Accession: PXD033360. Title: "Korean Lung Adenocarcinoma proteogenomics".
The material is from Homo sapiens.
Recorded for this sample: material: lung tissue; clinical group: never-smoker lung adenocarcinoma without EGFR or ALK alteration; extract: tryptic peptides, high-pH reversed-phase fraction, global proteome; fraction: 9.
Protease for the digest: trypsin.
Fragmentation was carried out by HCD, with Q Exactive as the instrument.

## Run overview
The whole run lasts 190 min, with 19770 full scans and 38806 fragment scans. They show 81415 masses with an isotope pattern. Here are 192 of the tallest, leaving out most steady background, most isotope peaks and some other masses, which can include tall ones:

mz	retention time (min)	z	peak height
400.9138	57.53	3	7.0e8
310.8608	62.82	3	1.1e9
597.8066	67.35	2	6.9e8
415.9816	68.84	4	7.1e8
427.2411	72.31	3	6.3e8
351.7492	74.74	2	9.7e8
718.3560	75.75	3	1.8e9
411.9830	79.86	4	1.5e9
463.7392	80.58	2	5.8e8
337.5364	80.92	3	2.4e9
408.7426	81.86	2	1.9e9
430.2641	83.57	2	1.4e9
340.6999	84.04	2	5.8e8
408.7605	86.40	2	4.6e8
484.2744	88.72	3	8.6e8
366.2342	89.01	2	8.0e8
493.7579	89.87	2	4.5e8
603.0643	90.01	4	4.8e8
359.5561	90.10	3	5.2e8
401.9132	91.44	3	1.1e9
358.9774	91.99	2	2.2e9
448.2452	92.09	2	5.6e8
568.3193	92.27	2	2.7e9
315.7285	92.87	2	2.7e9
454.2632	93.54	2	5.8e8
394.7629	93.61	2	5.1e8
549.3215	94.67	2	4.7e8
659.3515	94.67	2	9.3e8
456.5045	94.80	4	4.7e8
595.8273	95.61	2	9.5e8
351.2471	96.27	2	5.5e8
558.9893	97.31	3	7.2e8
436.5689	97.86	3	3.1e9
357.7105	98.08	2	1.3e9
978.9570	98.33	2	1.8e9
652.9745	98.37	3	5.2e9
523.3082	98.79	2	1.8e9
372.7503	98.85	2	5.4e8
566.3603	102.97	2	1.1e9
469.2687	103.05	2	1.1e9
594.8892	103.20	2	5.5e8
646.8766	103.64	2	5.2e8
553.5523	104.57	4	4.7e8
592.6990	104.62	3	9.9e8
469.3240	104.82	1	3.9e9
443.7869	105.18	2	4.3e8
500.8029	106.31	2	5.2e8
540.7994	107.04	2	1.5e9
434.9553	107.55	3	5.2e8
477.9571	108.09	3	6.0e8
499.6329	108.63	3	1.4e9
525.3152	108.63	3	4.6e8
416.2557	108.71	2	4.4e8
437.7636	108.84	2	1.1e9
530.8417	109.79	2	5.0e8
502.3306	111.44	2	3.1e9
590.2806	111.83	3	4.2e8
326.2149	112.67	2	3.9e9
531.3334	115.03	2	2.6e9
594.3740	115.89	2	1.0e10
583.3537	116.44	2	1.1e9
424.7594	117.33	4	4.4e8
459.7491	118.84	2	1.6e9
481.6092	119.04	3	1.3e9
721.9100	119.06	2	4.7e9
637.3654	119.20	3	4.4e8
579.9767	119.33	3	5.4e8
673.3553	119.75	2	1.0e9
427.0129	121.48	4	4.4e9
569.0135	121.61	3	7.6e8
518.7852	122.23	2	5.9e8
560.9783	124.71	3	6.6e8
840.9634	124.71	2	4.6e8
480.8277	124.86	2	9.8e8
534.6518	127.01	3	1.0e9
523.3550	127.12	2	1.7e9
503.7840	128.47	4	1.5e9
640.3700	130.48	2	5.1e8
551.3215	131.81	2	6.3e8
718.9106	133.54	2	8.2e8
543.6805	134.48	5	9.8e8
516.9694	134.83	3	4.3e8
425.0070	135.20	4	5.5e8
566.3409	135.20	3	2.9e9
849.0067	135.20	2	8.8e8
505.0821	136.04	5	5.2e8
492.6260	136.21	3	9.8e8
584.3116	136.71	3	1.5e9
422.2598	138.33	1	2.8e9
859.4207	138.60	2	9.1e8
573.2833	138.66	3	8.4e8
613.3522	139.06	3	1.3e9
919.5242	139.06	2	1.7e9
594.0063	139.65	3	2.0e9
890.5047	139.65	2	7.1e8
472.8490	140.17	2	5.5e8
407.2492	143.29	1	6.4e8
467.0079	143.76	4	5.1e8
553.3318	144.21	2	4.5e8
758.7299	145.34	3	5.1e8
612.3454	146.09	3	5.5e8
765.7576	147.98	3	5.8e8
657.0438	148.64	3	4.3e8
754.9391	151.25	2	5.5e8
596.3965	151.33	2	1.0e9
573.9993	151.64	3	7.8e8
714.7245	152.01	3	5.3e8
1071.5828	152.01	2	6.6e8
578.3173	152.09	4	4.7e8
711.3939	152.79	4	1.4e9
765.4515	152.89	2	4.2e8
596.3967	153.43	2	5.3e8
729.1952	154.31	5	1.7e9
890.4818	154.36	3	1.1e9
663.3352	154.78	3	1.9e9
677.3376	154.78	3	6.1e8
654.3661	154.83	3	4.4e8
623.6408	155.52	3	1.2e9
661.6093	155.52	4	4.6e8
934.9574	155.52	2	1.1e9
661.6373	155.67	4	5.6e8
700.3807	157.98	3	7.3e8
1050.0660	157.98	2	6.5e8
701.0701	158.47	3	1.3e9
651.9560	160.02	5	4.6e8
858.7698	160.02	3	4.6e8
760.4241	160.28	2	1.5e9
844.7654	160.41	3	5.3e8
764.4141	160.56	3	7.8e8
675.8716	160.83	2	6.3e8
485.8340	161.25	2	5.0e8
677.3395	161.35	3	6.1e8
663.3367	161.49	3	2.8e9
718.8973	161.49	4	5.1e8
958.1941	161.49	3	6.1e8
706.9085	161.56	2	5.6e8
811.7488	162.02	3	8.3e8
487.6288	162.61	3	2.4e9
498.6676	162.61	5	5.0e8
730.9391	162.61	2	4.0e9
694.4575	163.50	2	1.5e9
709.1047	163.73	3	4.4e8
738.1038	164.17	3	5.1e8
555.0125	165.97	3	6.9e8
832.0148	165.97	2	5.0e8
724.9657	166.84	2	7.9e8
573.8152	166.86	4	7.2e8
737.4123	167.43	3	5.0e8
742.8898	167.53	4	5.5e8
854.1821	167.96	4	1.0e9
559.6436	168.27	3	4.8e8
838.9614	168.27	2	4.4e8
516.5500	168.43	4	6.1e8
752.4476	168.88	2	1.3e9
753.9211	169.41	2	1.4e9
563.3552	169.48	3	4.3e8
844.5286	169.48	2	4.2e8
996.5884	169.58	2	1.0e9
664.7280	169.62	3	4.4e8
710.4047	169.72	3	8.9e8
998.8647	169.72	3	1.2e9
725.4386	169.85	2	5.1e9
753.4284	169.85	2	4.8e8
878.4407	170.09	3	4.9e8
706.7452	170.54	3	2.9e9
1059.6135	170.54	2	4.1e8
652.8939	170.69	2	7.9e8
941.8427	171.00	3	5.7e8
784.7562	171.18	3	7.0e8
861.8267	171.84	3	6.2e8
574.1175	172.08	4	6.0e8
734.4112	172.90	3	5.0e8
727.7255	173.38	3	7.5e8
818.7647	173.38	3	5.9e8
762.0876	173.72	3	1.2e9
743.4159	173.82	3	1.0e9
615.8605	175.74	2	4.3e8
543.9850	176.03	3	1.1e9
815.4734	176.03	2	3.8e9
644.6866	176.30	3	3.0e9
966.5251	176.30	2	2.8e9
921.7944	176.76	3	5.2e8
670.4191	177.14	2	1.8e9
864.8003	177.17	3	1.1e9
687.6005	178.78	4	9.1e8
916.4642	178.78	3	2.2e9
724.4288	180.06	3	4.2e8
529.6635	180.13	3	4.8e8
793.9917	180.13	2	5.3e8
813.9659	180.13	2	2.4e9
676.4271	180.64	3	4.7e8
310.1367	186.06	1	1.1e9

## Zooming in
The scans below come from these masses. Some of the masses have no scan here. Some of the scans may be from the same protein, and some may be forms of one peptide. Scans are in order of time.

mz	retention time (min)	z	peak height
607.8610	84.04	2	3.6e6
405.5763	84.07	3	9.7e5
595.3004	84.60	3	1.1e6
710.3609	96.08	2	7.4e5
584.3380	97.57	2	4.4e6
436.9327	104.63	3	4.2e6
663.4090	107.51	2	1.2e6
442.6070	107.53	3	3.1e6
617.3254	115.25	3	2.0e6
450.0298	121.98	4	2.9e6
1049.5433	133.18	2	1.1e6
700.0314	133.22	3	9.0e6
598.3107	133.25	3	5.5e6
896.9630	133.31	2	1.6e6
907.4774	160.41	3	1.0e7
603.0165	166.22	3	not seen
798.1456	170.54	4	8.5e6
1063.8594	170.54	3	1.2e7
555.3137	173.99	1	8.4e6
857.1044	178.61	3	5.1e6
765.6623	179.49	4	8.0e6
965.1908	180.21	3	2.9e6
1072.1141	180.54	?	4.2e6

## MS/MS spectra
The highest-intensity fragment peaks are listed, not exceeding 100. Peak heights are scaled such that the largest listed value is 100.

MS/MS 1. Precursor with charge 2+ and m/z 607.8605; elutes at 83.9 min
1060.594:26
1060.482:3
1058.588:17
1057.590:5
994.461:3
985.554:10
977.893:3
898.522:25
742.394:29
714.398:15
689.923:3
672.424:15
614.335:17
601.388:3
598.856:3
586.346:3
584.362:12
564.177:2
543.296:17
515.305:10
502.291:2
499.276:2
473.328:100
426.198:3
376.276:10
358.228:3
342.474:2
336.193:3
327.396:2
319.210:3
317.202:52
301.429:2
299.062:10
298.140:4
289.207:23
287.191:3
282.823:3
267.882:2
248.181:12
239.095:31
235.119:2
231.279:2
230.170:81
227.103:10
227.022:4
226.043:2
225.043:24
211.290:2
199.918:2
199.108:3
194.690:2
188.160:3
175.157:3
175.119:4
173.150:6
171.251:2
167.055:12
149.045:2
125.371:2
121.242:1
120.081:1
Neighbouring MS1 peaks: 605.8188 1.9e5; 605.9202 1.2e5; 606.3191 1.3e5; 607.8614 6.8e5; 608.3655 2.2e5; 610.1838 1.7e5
Leading candidate: [TMT6plex]-SPEAQPK[TMT6plex]
Match confidence: fairly confident, 95%
Lower-ranked matches: nothing close
From: Double-stranded RNA-specific adenosine deaminase (ADAR, P55265)
Peak annotations: y1 +K[TMT6plex] at 376.276; y2 +P at 473.328; y3 +Q at 601.388; y4 +A at 672.424; y6 +PE at 898.522; b1 +[TMT6plex]-S at 317.202; b3 +PE at 543.296; b4 +A at 614.335; b5 +Q at 742.394; y3-17 at 584.362; a1 at 289.207; a3 at 515.305; a5 at 714.398; prec-18^2 at 598.856; internal-PE-28 at 199.108; internal-PE at 227.103; internal-PEA at 298.140; internal-PEAQ at 426.198; whole tag at 230.170

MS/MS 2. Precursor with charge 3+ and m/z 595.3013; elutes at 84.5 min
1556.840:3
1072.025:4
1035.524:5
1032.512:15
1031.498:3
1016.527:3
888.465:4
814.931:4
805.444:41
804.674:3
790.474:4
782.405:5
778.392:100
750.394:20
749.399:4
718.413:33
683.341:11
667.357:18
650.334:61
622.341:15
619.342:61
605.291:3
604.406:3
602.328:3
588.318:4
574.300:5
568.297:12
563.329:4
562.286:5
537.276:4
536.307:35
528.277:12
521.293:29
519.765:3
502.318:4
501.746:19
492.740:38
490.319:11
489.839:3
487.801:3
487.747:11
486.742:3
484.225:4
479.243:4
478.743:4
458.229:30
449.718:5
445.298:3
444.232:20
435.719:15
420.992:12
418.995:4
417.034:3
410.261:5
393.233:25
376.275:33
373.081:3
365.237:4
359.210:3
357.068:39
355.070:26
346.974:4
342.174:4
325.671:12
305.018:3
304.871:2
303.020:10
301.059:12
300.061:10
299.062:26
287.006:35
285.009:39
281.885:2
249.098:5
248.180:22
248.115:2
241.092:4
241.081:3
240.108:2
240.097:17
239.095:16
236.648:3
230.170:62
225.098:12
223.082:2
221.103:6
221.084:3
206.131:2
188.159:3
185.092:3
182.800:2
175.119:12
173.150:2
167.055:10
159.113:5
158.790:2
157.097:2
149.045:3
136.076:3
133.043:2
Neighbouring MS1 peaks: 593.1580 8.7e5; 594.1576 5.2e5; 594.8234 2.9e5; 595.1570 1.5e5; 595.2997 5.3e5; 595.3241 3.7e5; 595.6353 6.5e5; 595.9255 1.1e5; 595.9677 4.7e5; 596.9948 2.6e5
Leading candidate: [TMT6plex]-YQEQHSVM[Oxidation]C[Carbamidomethyl]K[TMT6plex]
Match confidence: confident, 99%
Lower-ranked matches: nothing close
From: Peroxisomal biogenesis factor 19 (PEX19, P40855)
Peak annotations: y1 +K[TMT6plex] at 376.275; y2 +C[Carbamidomethyl] at 536.307; y3 +M[Oxidation] at 683.341; y3^2 at 342.174; y4 +V at 782.405; b1 +[TMT6plex]-Y at 393.233; b2 +Q at 521.293; b3 +E at 650.334; b4 +Q at 778.392; b5^2 +H at 458.229; b6^2 +S at 501.746; y3-64 at 619.342; y4-64 at 718.413; y5-64 at 805.444; b5-17^2 at 449.718; b6-18^2 at 492.740; a1 at 365.237; a3 at 622.341; a4 at 750.394; immonium C(cam) at 133.043; immonium Y at 136.076; whole tag at 230.170

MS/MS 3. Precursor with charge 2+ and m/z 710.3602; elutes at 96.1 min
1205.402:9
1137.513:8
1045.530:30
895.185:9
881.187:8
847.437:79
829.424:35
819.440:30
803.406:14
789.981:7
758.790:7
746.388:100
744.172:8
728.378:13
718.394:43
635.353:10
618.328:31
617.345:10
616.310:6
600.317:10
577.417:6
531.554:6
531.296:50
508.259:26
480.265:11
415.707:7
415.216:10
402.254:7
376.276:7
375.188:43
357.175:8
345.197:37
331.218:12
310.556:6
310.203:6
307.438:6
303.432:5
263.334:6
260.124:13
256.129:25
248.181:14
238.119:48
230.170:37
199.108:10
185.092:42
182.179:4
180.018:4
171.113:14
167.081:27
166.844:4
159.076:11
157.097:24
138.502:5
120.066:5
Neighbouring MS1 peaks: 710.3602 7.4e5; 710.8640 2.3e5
Leading candidate: [TMT6plex]-TAESQTPTPSAT
Match confidence: confident, 99%
Lower-ranked matches: nothing close
From: Double-stranded RNA-specific adenosine deaminase (ADAR, P55265)
Peak annotations: y1 +T at 120.066; y4 +PSA at 375.188; b1 +[TMT6plex]-T at 331.218; b2 +A at 402.254; b3 +E at 531.296; b4 +S at 618.328; b5 +Q at 746.388; b6 +T at 847.437; b8 +PT at 1045.530; y3-18 at 260.124; y4-18 at 357.175; b4-18 at 600.317; b5-18 at 728.378; b6-18 at 829.424; a5 at 718.394; a6 at 819.440; internal-PS-28 at 157.097; internal-SA at 159.076; internal-PS-18 at 167.081; internal-TP-28 at 171.113; internal-PS at 185.092; internal-TP at 199.108; internal-PSA-18 at 238.119; internal-PSA at 256.129; whole tag at 230.170

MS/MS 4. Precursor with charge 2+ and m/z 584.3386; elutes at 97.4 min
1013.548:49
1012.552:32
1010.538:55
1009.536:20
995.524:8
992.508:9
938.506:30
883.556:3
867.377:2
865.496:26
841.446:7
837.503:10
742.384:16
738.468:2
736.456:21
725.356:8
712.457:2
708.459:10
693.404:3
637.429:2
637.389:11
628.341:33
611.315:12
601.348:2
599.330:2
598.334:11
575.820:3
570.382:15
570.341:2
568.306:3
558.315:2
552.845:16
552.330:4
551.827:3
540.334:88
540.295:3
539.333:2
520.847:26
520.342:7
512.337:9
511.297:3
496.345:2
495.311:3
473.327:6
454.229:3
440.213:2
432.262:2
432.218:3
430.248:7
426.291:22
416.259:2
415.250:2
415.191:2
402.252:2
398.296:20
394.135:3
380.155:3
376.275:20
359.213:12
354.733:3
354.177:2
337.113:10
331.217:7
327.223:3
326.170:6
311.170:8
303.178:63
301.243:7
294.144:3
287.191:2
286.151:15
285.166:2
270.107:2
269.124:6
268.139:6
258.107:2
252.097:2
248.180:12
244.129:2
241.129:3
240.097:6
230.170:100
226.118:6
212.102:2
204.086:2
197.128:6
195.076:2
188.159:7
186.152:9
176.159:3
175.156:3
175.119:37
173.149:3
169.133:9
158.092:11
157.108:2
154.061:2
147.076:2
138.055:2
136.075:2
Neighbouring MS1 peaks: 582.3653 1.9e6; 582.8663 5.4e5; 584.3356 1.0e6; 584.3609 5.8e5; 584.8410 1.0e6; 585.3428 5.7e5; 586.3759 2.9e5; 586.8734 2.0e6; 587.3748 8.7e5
Leading candidate: [TMT6plex]-PVNPVEQR
Match confidence: confident, 99%
Lower-ranked matches: nothing close
From: Complement C1r subcomponent (C1R, P00736)
Peak annotations: y1 +R at 175.119; y2 +Q at 303.178; y3 +E at 432.218; y5 +PV at 628.341; y6 +N at 742.384; y7 +V at 841.446; b1 +[TMT6plex]-P at 327.223; b2 +V at 426.291; b3 +N at 540.334; b4 +P at 637.389; b5 +V at 736.456; b6 +E at 865.496; y1-18 at 157.108; y1-17 at 158.092; y2-18 at 285.166; y2-17 at 286.151; y3-17 at 415.191; y5-17 at 611.315; y6-17 at 725.356; a2 at 398.296; a3 at 512.337; a5 at 708.459; a6 at 837.503; prec-17^2 at 575.820; internal-VNP at 311.170; internal-PVE at 326.170; internal-NPVE at 440.213; internal-PVEQ at 454.229; whole tag at 230.170

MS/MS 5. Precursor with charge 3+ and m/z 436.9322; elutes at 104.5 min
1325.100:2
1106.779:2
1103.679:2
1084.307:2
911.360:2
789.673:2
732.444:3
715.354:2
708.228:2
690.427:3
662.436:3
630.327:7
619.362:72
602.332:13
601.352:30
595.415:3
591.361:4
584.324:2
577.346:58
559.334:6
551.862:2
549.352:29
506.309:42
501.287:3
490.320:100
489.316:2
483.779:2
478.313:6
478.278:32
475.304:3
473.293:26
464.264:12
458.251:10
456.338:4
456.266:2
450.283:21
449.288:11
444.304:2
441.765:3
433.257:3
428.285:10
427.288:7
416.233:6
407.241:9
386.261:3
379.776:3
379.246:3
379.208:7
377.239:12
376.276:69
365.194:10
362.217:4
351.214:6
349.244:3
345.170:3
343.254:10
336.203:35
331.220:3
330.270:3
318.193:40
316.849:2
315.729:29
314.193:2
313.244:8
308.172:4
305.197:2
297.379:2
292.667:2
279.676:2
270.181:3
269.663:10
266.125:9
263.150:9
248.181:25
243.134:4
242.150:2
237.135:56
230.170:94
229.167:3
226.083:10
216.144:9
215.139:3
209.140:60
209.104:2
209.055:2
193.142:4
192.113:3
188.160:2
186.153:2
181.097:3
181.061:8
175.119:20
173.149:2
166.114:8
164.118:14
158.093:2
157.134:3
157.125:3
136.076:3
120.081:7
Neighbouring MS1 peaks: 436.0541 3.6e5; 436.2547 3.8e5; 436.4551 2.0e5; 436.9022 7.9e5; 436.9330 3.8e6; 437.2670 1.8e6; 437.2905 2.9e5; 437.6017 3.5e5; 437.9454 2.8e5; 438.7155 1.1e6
Leading candidate: HVVLGAIENK[TMT6plex]
Match confidence: confident, 99%
Lower-ranked matches: nothing close
From: N-alpha-acetyltransferase 10 (NAA10, P41227)
Peak annotations: y1 +K[TMT6plex] at 376.276; y2 +N at 490.320; y3 +E at 619.362; y4 +I at 732.444; b2 +HV at 237.135; b3 +V at 336.203; b4 +L at 449.288; b5 +G at 506.309; b6 +A at 577.346; b7 +I at 690.427; y2-17 at 473.293; y3-18 at 601.352; y3-17 at 602.332; b3-18 at 318.193; b4-18^2 at 216.144; b6-18 at 559.334; a2 at 209.140; a5 at 478.313; a6 at 549.352; a7 at 662.436; internal-IE-28 at 215.139; internal-LGA at 242.150; internal-IE at 243.134; internal-VLG at 270.181; whole tag at 230.170

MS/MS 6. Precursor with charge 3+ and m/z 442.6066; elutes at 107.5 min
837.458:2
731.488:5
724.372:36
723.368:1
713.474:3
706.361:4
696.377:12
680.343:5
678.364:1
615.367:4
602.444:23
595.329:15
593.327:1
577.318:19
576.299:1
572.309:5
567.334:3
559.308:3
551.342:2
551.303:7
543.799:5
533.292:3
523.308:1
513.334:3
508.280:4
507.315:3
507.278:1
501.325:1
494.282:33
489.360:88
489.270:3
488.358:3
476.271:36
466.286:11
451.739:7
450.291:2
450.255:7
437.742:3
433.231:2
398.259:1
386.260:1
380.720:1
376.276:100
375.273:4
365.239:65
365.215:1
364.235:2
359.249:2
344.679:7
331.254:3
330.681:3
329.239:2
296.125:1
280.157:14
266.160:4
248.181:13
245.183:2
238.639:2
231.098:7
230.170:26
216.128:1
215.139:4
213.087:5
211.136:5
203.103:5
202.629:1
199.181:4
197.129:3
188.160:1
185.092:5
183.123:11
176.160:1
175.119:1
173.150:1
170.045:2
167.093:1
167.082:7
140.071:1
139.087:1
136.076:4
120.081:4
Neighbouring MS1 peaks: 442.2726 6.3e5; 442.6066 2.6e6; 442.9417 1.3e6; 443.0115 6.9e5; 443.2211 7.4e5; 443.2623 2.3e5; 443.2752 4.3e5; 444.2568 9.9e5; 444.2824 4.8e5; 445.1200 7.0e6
Leading candidate: [TMT6plex]-YTTEIIK[TMT6plex]
Match confidence: fairly confident, 95%
Lower-ranked matches: nothing close
From: Complement C1r subcomponent (C1R, P00736)
Peak annotations: y1 +K[TMT6plex] at 376.276; y2 +I at 489.360; y2^2 at 245.183; y3 +I at 602.444; y4 +E at 731.488; b2 +[TMT6plex]-YT at 494.282; b3 +T at 595.329; b4 +E at 724.372; b5 +I at 837.458; y1-17 at 359.249; y4-18 at 713.474; b2-18 at 476.271; b3-18 at 577.318; b4-18 at 706.361; a1 at 365.239; a2 at 466.286; a3 at 567.334; a4 at 696.377; internal-TT-18 at 185.092; internal-TT at 203.103; internal-TE-18 at 213.087; internal-TE at 231.098; immonium Y at 136.076; whole tag at 230.170

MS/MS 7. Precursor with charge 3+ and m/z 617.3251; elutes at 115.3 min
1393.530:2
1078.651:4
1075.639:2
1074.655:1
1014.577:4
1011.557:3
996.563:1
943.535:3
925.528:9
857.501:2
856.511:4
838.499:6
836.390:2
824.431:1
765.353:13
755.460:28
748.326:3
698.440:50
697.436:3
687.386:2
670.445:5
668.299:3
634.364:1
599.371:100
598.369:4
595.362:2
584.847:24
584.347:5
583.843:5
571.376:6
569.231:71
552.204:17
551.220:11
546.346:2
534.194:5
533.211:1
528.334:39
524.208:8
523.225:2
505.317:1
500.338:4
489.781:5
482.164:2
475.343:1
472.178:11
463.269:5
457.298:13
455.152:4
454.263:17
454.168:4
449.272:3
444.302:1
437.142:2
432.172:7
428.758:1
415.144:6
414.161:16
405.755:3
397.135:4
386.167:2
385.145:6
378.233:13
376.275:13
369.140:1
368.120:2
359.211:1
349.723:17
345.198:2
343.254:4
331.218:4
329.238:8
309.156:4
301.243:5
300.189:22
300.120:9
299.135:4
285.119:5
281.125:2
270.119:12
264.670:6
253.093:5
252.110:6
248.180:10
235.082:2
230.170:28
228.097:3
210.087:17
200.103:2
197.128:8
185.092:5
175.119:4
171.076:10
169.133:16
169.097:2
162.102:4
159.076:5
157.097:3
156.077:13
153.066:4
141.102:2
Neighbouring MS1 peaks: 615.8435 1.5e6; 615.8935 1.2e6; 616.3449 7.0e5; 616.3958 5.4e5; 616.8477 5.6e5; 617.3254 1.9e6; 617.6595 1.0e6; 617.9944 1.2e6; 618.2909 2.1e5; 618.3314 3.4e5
Leading candidate: [TMT6plex]-VQAAVGTSAAPVPSDNH
Match confidence: confident, 99%
Lower-ranked matches: nothing close
From: Apolipoprotein E (APOE, P02649)
Peak annotations: y1 +H at 156.077; y2 +N at 270.119; y3 +D at 385.145; y4 +S at 472.178; y5 +P at 569.231; y5^2 at 285.119; y6 +V at 668.299; y7 +P at 765.353; y8 +A at 836.390; b1 +[TMT6plex]-V at 329.238; b2 +Q at 457.298; b3 +A at 528.334; b4 +A at 599.371; b5 +V at 698.440; b6 +G at 755.460; b7 +T at 856.511; b8 +S at 943.535; b9 +A at 1014.577; y2-18 at 252.110; y2-17 at 253.093; y3-17 at 368.120; y4-18 at 454.168; y4-17 at 455.152; y5-18 at 551.220; y5-17 at 552.204; y7-17 at 748.326; b7-18 at 838.499; b8-18 at 925.528; b9-18 at 996.563; a1 at 301.243; a3 at 500.338; a4 at 571.376; a5 at 670.445; internal-AP-28 at 141.102; internal-VG at 157.097; internal-GT at 159.076; internal-AP at 169.097; internal-PV-28 at 169.133; internal-PS at 185.092; internal-PV at 197.128; internal-QA at 200.103; internal-PSD at 300.120; internal-PSDN at 414.161; whole tag at 230.170

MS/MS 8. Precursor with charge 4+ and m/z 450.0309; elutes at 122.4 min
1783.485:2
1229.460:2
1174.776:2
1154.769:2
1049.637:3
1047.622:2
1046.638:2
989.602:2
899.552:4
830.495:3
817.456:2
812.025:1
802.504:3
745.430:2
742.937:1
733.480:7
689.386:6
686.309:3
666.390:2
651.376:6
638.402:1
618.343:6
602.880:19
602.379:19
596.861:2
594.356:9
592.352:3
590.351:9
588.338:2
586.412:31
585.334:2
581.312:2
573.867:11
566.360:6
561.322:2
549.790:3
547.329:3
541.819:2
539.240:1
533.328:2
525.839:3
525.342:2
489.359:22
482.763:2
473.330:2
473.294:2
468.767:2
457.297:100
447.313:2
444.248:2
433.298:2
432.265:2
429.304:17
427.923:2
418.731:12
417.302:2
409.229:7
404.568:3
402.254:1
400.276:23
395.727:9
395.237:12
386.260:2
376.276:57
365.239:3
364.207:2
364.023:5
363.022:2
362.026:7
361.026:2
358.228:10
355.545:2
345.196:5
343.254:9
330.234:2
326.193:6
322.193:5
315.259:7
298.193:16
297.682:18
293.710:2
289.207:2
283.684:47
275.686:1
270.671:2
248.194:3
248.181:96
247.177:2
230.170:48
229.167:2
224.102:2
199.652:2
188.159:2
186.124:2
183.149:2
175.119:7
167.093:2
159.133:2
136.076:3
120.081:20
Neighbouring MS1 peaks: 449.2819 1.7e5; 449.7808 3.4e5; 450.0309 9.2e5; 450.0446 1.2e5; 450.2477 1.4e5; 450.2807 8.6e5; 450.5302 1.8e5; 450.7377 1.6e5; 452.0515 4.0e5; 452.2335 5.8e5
Leading candidate: unknown

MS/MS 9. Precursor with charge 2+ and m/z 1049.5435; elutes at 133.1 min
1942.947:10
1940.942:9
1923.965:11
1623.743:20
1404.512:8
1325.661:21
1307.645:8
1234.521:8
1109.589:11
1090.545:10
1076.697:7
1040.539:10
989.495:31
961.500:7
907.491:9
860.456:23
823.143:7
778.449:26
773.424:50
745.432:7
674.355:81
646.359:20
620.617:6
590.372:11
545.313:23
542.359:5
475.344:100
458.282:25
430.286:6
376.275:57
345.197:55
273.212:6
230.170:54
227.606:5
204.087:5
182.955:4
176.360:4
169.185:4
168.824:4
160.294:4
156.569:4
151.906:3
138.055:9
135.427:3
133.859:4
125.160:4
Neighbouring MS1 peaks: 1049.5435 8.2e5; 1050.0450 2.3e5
Leading candidate: [TMT6plex]-DLSEVSETTESTDVK[TMT6plex]
Match confidence: confident, 99%
Lower-ranked matches: nothing close
From: N-alpha-acetyltransferase 10 (NAA10, P41227)
Peak annotations: y1 +K[TMT6plex] at 376.275; y2 +V at 475.344; y3 +D at 590.372; y5 +ST at 778.449; y6 +E at 907.491; y8 +TT at 1109.589; y10 +SE at 1325.661; b1 +[TMT6plex]-D at 345.197; b2 +L at 458.282; b3 +S at 545.313; b4 +E at 674.355; b5 +V at 773.424; b6 +S at 860.456; b7 +E at 989.495; b8 +T at 1090.545; b13 at 1623.743; y10-18 at 1307.645; a2 at 430.286; a4 at 646.359; a5 at 745.432; a7 at 961.500; prec-18^2 at 1040.539; whole tag at 230.170

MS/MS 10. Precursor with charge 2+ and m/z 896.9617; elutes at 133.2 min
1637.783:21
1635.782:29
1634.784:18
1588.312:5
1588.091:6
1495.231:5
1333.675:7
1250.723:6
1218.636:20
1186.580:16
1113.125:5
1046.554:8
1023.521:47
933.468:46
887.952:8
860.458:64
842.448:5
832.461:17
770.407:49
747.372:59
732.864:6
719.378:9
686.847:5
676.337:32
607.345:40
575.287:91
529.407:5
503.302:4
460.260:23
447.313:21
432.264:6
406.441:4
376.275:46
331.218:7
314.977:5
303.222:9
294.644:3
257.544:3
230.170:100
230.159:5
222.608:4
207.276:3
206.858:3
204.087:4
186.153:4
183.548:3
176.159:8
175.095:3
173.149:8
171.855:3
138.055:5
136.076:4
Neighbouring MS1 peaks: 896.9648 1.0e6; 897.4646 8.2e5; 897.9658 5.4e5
Leading candidate: [TMT6plex]-TEDTALYYC[Carbamidomethyl]AK[TMT6plex]
Match confidence: confident, 99%
Lower-ranked matches: nothing close
From: Immunoglobulin heavy variable 3-43 (IGHV3-43, A0A0B4J1X8)
Peak annotations: y1 +K[TMT6plex] at 376.275; y2 +A at 447.313; y3 +C[Carbamidomethyl] at 607.345; y4 +Y at 770.407; y5 +Y at 933.468; y6 +L at 1046.554; y8 +TA at 1218.636; y9 +D at 1333.675; b1 +[TMT6plex]-T at 331.218; b2 +E at 460.260; b3 +D at 575.287; b4 +T at 676.337; b5 +A at 747.372; b6 +L at 860.458; b7 +Y at 1023.521; b8 +Y at 1186.580; b6-18 at 842.448; a1 at 303.222; a2 at 432.264; a5 at 719.378; a6 at 832.461; prec-18^2 at 887.952; immonium Y at 136.076; whole tag at 230.170

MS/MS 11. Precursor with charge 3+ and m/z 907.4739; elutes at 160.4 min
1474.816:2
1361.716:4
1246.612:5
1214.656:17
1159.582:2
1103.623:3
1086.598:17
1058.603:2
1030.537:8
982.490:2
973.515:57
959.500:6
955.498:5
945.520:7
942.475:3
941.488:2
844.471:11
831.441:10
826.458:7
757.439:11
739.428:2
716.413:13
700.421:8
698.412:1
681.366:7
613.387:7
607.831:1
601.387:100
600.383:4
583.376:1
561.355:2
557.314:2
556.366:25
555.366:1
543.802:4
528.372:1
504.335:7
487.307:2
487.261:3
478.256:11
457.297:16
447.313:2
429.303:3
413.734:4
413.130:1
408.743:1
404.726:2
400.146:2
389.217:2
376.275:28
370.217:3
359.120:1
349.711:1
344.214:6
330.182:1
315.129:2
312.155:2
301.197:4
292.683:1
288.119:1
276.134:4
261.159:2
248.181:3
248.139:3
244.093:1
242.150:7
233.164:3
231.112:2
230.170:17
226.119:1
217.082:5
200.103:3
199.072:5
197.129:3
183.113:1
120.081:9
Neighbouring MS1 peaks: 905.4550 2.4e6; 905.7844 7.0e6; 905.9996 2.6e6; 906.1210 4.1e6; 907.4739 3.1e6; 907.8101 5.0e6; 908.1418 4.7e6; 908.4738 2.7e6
Leading candidate: [TMT6plex]-NLVGSGSEIQFLSEAQDDPQK[TMT6plex]
Match confidence: confident, 99%
Lower-ranked matches: nothing close
From: UDP-glucuronic acid decarboxylase 1 (UXS1, Q8NBZ7)
Peak annotations: y1 +K[TMT6plex] at 376.275; y2 +Q at 504.335; y3 +P at 601.387; y3^2 at 301.197; y4 +D at 716.413; y5 +D at 831.441; y6 +Q at 959.500; y7 +A at 1030.537; y8 +E at 1159.582; y9 +S at 1246.612; y15^2 at 982.490; b1 +[TMT6plex]-N at 344.214; b2 +L at 457.297; b3 +V at 556.366; b4 +G at 613.387; b5 +S at 700.421; b6 +G at 757.439; b7 +S at 844.471; b8 +E at 973.515; b9 +I at 1086.598; b10 +Q at 1214.656; b11 +F at 1361.716; b12 +L at 1474.816; y2-17 at 487.307; y3-18 at 583.376; y3-17^2 at 292.683; y6-18 at 941.488; y6-17 at 942.475; b6-18 at 739.428; b7-18 at 826.458; b8-18 at 955.498; a2 at 429.303; a3 at 528.372; a8 at 945.520; a9 at 1058.603; internal-SE-18 at 199.072; internal-AQ at 200.103; internal-SE at 217.082; internal-PQ at 226.119; internal-FL-28 at 233.164; internal-IQ at 242.150; internal-QD at 244.093; internal-QF-28 at 248.139; internal-FL at 261.159; internal-QF at 276.134; internal-SEA at 288.119; internal-AQD at 315.129; internal-QDD at 359.120; internal-IQF at 389.217; immonium F at 120.081; whole tag at 230.170

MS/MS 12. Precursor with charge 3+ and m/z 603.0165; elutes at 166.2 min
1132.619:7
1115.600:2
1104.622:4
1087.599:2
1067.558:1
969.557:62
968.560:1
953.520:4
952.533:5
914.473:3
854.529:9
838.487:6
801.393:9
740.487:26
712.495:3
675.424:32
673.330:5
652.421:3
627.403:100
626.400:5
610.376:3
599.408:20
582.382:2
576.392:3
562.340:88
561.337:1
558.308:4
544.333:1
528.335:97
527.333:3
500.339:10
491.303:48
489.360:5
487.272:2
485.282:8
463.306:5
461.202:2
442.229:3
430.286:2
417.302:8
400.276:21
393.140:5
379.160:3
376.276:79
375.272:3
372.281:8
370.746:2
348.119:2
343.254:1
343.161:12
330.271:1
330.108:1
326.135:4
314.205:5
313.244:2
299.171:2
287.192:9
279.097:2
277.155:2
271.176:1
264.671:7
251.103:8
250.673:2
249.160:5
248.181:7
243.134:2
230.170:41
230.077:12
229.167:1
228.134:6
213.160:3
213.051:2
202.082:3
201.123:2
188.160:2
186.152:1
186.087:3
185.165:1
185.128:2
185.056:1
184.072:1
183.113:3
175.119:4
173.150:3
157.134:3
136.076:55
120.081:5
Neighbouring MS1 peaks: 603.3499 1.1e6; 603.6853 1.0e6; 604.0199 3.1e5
Leading candidate: [TMT6plex]-GLQVLNDYLADK[TMT6plex]
Match confidence: confident, 99%
Lower-ranked matches: nothing close
From: Elongation factor 1-beta (EEF1B2, P24534)
Peak annotations: y1 +K[TMT6plex] at 376.276; y2 +D at 491.303; y3 +A at 562.340; y4 +L at 675.424; y5 +Y at 838.487; y6 +D at 953.520; y7 +N at 1067.558; b1 +[TMT6plex]-G at 287.192; b2 +L at 400.276; b3 +Q at 528.335; b4 +V at 627.403; b5 +L at 740.487; b6 +N at 854.529; b7 +D at 969.557; b8 +Y at 1132.619; y3-18 at 544.333; b4-17 at 610.376; b7-17 at 952.533; b8-17 at 1115.600; a2 at 372.281; a3 at 500.339; a4 at 599.408; a5 at 712.495; a8 at 1104.622; internal-LA-28 at 157.134; internal-LA at 185.128; internal-VL-28 at 185.165; internal-ND-28 at 202.082; internal-VL at 213.160; internal-QV at 228.134; internal-ND at 230.077; internal-YL-28 at 249.160; internal-DY-28 at 251.103; internal-YL at 277.155; internal-DY at 279.097; internal-LND at 343.161; internal-NDY at 393.140; internal-VLND at 442.229; immonium Y at 136.076; whole tag at 230.170

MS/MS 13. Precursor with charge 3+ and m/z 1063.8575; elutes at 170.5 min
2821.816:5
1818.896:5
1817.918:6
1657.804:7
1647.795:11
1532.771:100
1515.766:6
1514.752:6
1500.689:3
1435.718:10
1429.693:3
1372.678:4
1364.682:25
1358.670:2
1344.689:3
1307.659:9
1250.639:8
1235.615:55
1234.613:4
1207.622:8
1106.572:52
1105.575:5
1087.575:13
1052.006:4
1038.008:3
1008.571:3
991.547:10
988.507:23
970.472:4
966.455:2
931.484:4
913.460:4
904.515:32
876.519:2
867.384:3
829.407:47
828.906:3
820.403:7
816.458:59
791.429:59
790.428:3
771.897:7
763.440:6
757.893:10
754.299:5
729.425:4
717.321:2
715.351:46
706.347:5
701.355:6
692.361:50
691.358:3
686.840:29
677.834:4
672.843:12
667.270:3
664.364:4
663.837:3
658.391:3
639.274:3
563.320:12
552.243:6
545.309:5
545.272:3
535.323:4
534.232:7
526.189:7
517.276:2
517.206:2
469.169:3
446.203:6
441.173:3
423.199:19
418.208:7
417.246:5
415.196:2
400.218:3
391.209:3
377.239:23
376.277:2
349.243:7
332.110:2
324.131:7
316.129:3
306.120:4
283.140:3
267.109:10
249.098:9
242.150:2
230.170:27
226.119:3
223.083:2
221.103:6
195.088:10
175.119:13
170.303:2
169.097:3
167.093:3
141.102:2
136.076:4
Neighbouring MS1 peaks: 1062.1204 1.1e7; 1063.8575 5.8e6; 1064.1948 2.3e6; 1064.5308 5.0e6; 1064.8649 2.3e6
Leading candidate: [TMT6plex]-FWEVISDEHGIDPAGGYVGDSALQLER
Match confidence: confident, 99%
Lower-ranked matches: nothing close
From: Tubulin beta-6 chain (TUBB6, Q9BUF5)
Peak annotations: y1 +R at 175.119; y3 +LE at 417.246; y4 +Q at 545.309; y5 +L at 658.391; y6 +A at 729.425; y7 +S at 816.458; y8 +D at 931.484; y9 +G at 988.507; y10 +V at 1087.575; y11 +Y at 1250.639; y12 +G at 1307.659; y13 +G at 1364.682; y14 +A at 1435.718; y15 +P at 1532.771; y16 +D at 1647.795; y18 +GI at 1817.918; b1 +[TMT6plex]-F at 377.239; b2 +W at 563.320; b3 +E at 692.361; b4 +V at 791.429; b5 +I at 904.515; b6 +S at 991.547; b7 +D at 1106.572; b8 +E at 1235.615; b9 +H at 1372.678; b9^2 at 686.840; b10 +G at 1429.693; b10^2 at 715.351; b11^2 +I at 771.897; b12 +D at 1657.804; b12^2 at 829.407; b14^2 +PA at 913.460; b16^2 +GG at 970.472; b17^2 +Y at 1052.006; y3-17 at 400.218; y15-18 at 1514.752; b9-18^2 at 677.834; b10-18^2 at 706.347; b12-18^2 at 820.403; a1 at 349.243; a2 at 535.323; a3 at 664.364; a4 at 763.440; a5 at 876.519; a8 at 1207.622; internal-PA-28 at 141.102; internal-HG-28 at 167.093; internal-PA at 169.097; internal-HG at 195.088; internal-PAG at 226.119; internal-LQ at 242.150; internal-EH-18 at 249.098; internal-EH at 267.109; internal-PAGG at 283.140; internal-EHG-18 at 306.120; internal-WE at 316.129; internal-EHG at 324.131; internal-SDE at 332.110; internal-WEV at 415.196; internal-HGID at 423.199; internal-PAGGY at 446.203; internal-SDEH at 469.169; internal-PAGGYV at 545.272; immonium Y at 136.076; whole tag at 230.170; y15-18 iso1 at 1515.766

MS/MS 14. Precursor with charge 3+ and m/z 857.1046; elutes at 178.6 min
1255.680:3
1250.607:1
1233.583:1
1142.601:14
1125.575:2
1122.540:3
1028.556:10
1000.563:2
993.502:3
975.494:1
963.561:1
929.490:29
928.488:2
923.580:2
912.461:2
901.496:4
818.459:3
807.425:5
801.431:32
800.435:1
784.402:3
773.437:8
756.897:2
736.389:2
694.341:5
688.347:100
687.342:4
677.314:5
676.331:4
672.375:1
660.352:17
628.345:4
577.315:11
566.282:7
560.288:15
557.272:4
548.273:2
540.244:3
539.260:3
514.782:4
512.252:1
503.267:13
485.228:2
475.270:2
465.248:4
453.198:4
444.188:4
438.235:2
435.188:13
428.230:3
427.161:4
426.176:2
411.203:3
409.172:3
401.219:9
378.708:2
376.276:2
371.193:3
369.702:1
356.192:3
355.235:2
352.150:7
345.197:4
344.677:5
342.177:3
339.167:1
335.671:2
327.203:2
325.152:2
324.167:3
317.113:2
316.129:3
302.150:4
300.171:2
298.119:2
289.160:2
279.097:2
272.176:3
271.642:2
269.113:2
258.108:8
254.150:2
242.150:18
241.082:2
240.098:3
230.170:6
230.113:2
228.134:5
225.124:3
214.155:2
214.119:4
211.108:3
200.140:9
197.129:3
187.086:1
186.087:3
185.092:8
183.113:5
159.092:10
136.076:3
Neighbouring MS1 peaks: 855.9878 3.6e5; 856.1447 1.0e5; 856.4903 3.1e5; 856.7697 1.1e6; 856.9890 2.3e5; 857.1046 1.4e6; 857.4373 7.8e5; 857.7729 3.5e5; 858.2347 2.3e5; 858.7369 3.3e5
Leading candidate: [TMT6plex]-DGTGQIQVNIQEWLQLTM[Oxidation]YS
Match confidence: fairly confident, 90%
Lower-ranked matches: nothing close
From: Calpain small subunit 1 (CAPNS1, P04632)
Peak annotations: y2 +YS at 269.113; b1 +[TMT6plex]-D at 345.197; b3 +GT at 503.267; b4 +G at 560.288; b5 +Q at 688.347; b6 +I at 801.431; b7 +Q at 929.490; b8 +V at 1028.556; b9 +N at 1142.601; b10 +I at 1255.680; y3-64 at 352.150; y4-64 at 453.198; y5-64 at 566.282; y6-64 at 694.341; y7-64 at 807.425; y8-64 at 993.502; y9-64 at 1122.540; y10-64 at 1250.607; b6-17 at 784.402; b7-17 at 912.461; b9-17 at 1125.575; a3 at 475.270; a5 at 660.352; a6 at 773.437; a7 at 901.496; a8 at 1000.563; internal-GQ at 186.087; internal-QV-28 at 200.140; internal-VN at 214.119; internal-QI-28 at 214.155; internal-QV at 228.134; internal-QE-28 at 230.113; internal-QE-18 at 240.098; internal-QI at 242.150; internal-QE at 258.108; internal-WL-28 at 272.176; internal-EW-18 at 298.119; internal-WL at 300.171; internal-EW at 316.129; internal-VNI at 327.203; internal-QVN at 342.177; internal-LQL at 355.235; internal-NIQ at 356.192; internal-IQE at 371.193; internal-QEW-18 at 426.176; internal-WLQ at 428.230; internal-QEW at 444.188; internal-IQEW at 557.272; immonium Y at 136.076; immonium W at 159.092; whole tag at 230.170

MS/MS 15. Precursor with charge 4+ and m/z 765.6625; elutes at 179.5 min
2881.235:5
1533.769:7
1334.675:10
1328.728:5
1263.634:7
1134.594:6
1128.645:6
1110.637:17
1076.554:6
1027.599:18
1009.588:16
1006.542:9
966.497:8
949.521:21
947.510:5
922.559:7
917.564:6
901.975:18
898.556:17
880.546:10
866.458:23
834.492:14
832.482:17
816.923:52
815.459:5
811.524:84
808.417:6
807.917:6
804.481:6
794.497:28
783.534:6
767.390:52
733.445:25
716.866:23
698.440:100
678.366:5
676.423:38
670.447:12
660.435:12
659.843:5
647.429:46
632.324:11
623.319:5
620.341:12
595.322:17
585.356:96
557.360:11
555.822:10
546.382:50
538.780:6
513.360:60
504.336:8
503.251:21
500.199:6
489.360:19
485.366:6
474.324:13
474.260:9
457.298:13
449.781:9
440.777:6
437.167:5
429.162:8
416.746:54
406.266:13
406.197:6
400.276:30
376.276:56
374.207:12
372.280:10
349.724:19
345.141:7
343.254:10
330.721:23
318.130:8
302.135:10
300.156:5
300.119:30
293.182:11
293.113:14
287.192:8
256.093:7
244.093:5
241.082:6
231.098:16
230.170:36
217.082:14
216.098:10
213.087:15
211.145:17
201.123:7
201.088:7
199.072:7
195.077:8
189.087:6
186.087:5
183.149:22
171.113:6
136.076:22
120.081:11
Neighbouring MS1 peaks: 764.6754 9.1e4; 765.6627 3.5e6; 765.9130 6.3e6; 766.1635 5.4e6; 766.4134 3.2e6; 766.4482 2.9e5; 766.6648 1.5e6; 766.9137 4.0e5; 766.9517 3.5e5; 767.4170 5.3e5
Leading candidate: [TMT6plex]-INQLISETEAVVTNELEDGDRQK[TMT6plex]
Match confidence: confident, 99%
Lower-ranked matches: nothing close
From: Solute carrier family 53 member 1 (XPR1, Q9UBH6)
Peak annotations: y1 +K[TMT6plex] at 376.276; y2 +Q at 504.336; y3 +R at 660.435; y3^2 at 330.721; y5 +GD at 832.482; y5^2 at 416.746; y6 +D at 947.510; y6^2 at 474.260; y7 +E at 1076.554; y7^2 at 538.780; y8^2 +L at 595.322; y9^2 +E at 659.843; y10^2 +N at 716.866; y11 +T at 1533.769; y11^2 at 767.390; y12^2 +V at 816.923; y13^2 +V at 866.458; y14^2 +A at 901.975; y15^2 +E at 966.497; b1 +[TMT6plex]-I at 343.254; b2 +N at 457.298; b3 +Q at 585.356; b4 +L at 698.440; b5 +I at 811.524; b6 +S at 898.556; b7 +E at 1027.599; b8 +T at 1128.645; b10 +EA at 1328.728; y5-17 at 815.459; y12-18^2 at 807.917; y12-17^2 at 808.417; b5-17 at 794.497; b6-18 at 880.546; b7-18 at 1009.588; b8-18 at 1110.637; a3 at 557.360; a4 at 670.447; a5 at 783.534; internal-AV at 171.113; internal-SE-28 at 189.087; internal-SE-18 at 199.072; internal-EA at 201.088; internal-IS at 201.123; internal-ET-18 at 213.087; internal-TN at 216.098; internal-SE at 217.082; internal-ET at 231.098; internal-NE at 244.093; internal-SET-18 at 300.119; internal-EAV at 300.156; internal-TEA at 302.135; internal-SET at 318.130; internal-TNE at 345.141; whole tag at 230.170

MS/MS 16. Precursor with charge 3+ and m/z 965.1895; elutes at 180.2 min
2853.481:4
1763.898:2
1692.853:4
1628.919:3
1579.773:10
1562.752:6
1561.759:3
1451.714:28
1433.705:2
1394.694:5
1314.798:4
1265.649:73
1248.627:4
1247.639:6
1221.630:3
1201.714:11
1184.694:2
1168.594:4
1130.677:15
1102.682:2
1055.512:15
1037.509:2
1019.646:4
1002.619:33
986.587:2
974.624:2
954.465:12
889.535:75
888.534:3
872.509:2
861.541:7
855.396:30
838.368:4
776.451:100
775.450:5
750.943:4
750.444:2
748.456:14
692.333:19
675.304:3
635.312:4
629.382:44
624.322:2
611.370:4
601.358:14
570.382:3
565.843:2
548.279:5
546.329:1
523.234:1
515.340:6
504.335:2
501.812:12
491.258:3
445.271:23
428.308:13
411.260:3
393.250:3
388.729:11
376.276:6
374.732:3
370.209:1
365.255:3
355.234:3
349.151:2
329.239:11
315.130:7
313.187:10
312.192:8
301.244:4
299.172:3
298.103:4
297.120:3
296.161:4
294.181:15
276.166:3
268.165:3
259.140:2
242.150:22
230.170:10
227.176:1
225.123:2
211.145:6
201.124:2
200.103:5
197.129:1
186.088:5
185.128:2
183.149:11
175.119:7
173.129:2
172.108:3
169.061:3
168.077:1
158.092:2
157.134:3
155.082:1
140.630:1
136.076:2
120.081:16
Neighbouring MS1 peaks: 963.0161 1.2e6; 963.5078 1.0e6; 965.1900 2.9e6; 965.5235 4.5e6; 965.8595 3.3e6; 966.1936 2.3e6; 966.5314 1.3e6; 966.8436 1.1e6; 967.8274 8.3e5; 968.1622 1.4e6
Leading candidate: [TMT6plex]-VVSNFILQALQGEPLTVYGSGSQTR
Match confidence: confident, 99%
Lower-ranked matches: nothing close
From: UDP-glucuronic acid decarboxylase 1 (UXS1, Q8NBZ7)
Peak annotations: y1 +R at 175.119; y2 +T at 276.166; y4 +SQ at 491.258; y5 +G at 548.279; y6 +S at 635.312; y7 +G at 692.333; y8 +Y at 855.396; y9 +V at 954.465; y10 +T at 1055.512; y11 +L at 1168.594; y12 +P at 1265.649; y13 +E at 1394.694; y14 +G at 1451.714; y15 +Q at 1579.773; y16 +L at 1692.853; y17 +A at 1763.898; b1 +[TMT6plex]-V at 329.239; b2 +V at 428.308; b3 +S at 515.340; b4 +N at 629.382; b5 +F at 776.451; b6 +I at 889.535; b7 +L at 1002.619; b8 +Q at 1130.677; b9 +A at 1201.714; b10 +L at 1314.798; b13 +QGE at 1628.919; y1-17 at 158.092; y2-17 at 259.140; y7-17 at 675.304; y8-17 at 838.368; y10-18 at 1037.509; y12-18 at 1247.639; y12-17 at 1248.627; y12-18^2 at 624.322; y14-18 at 1433.705; y15-18 at 1561.759; y15-17 at 1562.752; b4-18 at 611.370; b6-17 at 872.509; b9-17 at 1184.694; a1 at 301.244; a5 at 748.456; a6 at 861.541; a7 at 974.624; a8 at 1102.682; internal-AL-28 at 157.134; internal-QA-28 at 172.108; internal-TV-28 at 173.129; internal-PL-28 at 183.149; internal-AL at 185.128; internal-QG at 186.088; internal-QA at 200.103; internal-TV at 201.124; internal-PL at 211.145; internal-IL at 227.176; internal-LQ at 242.150; internal-PLT-18 at 294.181; internal-QGE-18 at 297.120; internal-LQG at 299.172; internal-PLT at 312.192; internal-LQA at 313.187; internal-QGE at 315.130; internal-SNF at 349.151; internal-ILQ at 355.234; internal-ALQG at 370.209; internal-PLTV at 411.260; immonium F at 120.081; immonium Y at 136.076; whole tag at 230.170

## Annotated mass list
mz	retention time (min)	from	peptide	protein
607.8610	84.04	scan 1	[TMT6plex]-SPEAQPK[TMT6plex]	ADAR
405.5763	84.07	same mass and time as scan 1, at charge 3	[TMT6plex]-SPEAQPK[TMT6plex]	ADAR
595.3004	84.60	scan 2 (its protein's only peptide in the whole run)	[TMT6plex]-YQEQHSVM[Oxidation]C[Carbamidomethyl]K[TMT6plex]	PEX19 (rests on one peptide)
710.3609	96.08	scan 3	[TMT6plex]-TAESQTPTPSAT	ADAR
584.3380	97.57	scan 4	[TMT6plex]-PVNPVEQR	C1R
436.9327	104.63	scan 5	HVVLGAIENK[TMT6plex]	NAA10
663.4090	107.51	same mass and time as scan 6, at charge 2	[TMT6plex]-YTTEIIK[TMT6plex]	C1R
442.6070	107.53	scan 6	[TMT6plex]-YTTEIIK[TMT6plex]	C1R
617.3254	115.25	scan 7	[TMT6plex]-VQAAVGTSAAPVPSDNH	APOE
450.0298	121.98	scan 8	unknown	-
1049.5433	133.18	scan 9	[TMT6plex]-DLSEVSETTESTDVK[TMT6plex]	NAA10
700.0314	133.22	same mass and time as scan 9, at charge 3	[TMT6plex]-DLSEVSETTESTDVK[TMT6plex]	NAA10
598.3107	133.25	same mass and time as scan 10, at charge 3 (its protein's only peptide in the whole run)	[TMT6plex]-TEDTALYYC[Carbamidomethyl]AK[TMT6plex]	IGHV3-43 (rests on one peptide)
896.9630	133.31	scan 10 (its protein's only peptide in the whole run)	[TMT6plex]-TEDTALYYC[Carbamidomethyl]AK[TMT6plex]	IGHV3-43 (rests on one peptide)
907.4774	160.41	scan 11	[TMT6plex]-NLVGSGSEIQFLSEAQDDPQK[TMT6plex]	UXS1
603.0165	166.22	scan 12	[TMT6plex]-GLQVLNDYLADK[TMT6plex]	EEF1B2
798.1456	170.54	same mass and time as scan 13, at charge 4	[TMT6plex]-FWEVISDEHGIDPAGGYVGDSALQLER	TUBB6
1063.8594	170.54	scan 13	[TMT6plex]-FWEVISDEHGIDPAGGYVGDSALQLER	TUBB6
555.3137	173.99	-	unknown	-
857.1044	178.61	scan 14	[TMT6plex]-DGTGQIQVNIQEWLQLTM[Oxidation]YS	CAPNS1
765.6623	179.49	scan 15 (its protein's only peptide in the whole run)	[TMT6plex]-INQLISETEAVVTNELEDGDRQK[TMT6plex]	XPR1 (rests on one peptide)
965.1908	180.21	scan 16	[TMT6plex]-VVSNFILQALQGEPLTVYGSGSQTR	UXS1
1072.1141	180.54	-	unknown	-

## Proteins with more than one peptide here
- Scans 1 and 3: 2 peptides of Double-stranded RNA-specific adenosine deaminase (ADAR, P55265). These scans cover residues 596-607 and 825-831 of its 1226 residues.
- Scans 4 and 6: 2 peptides of Complement C1r subcomponent (C1R, P00736). These scans cover residues 302-308 and 454-461 of its 705 residues.
- Scans 5 and 9: 2 peptides of N-alpha-acetyltransferase 10 (NAA10, P41227). These scans cover residues 170-179 and 211-225 of its 235 residues.
- Scans 11 and 16: 2 peptides of UDP-glucuronic acid decarboxylase 1 (UXS1, Q8NBZ7). These scans cover residues 273-297 and 340-360 of its 420 residues.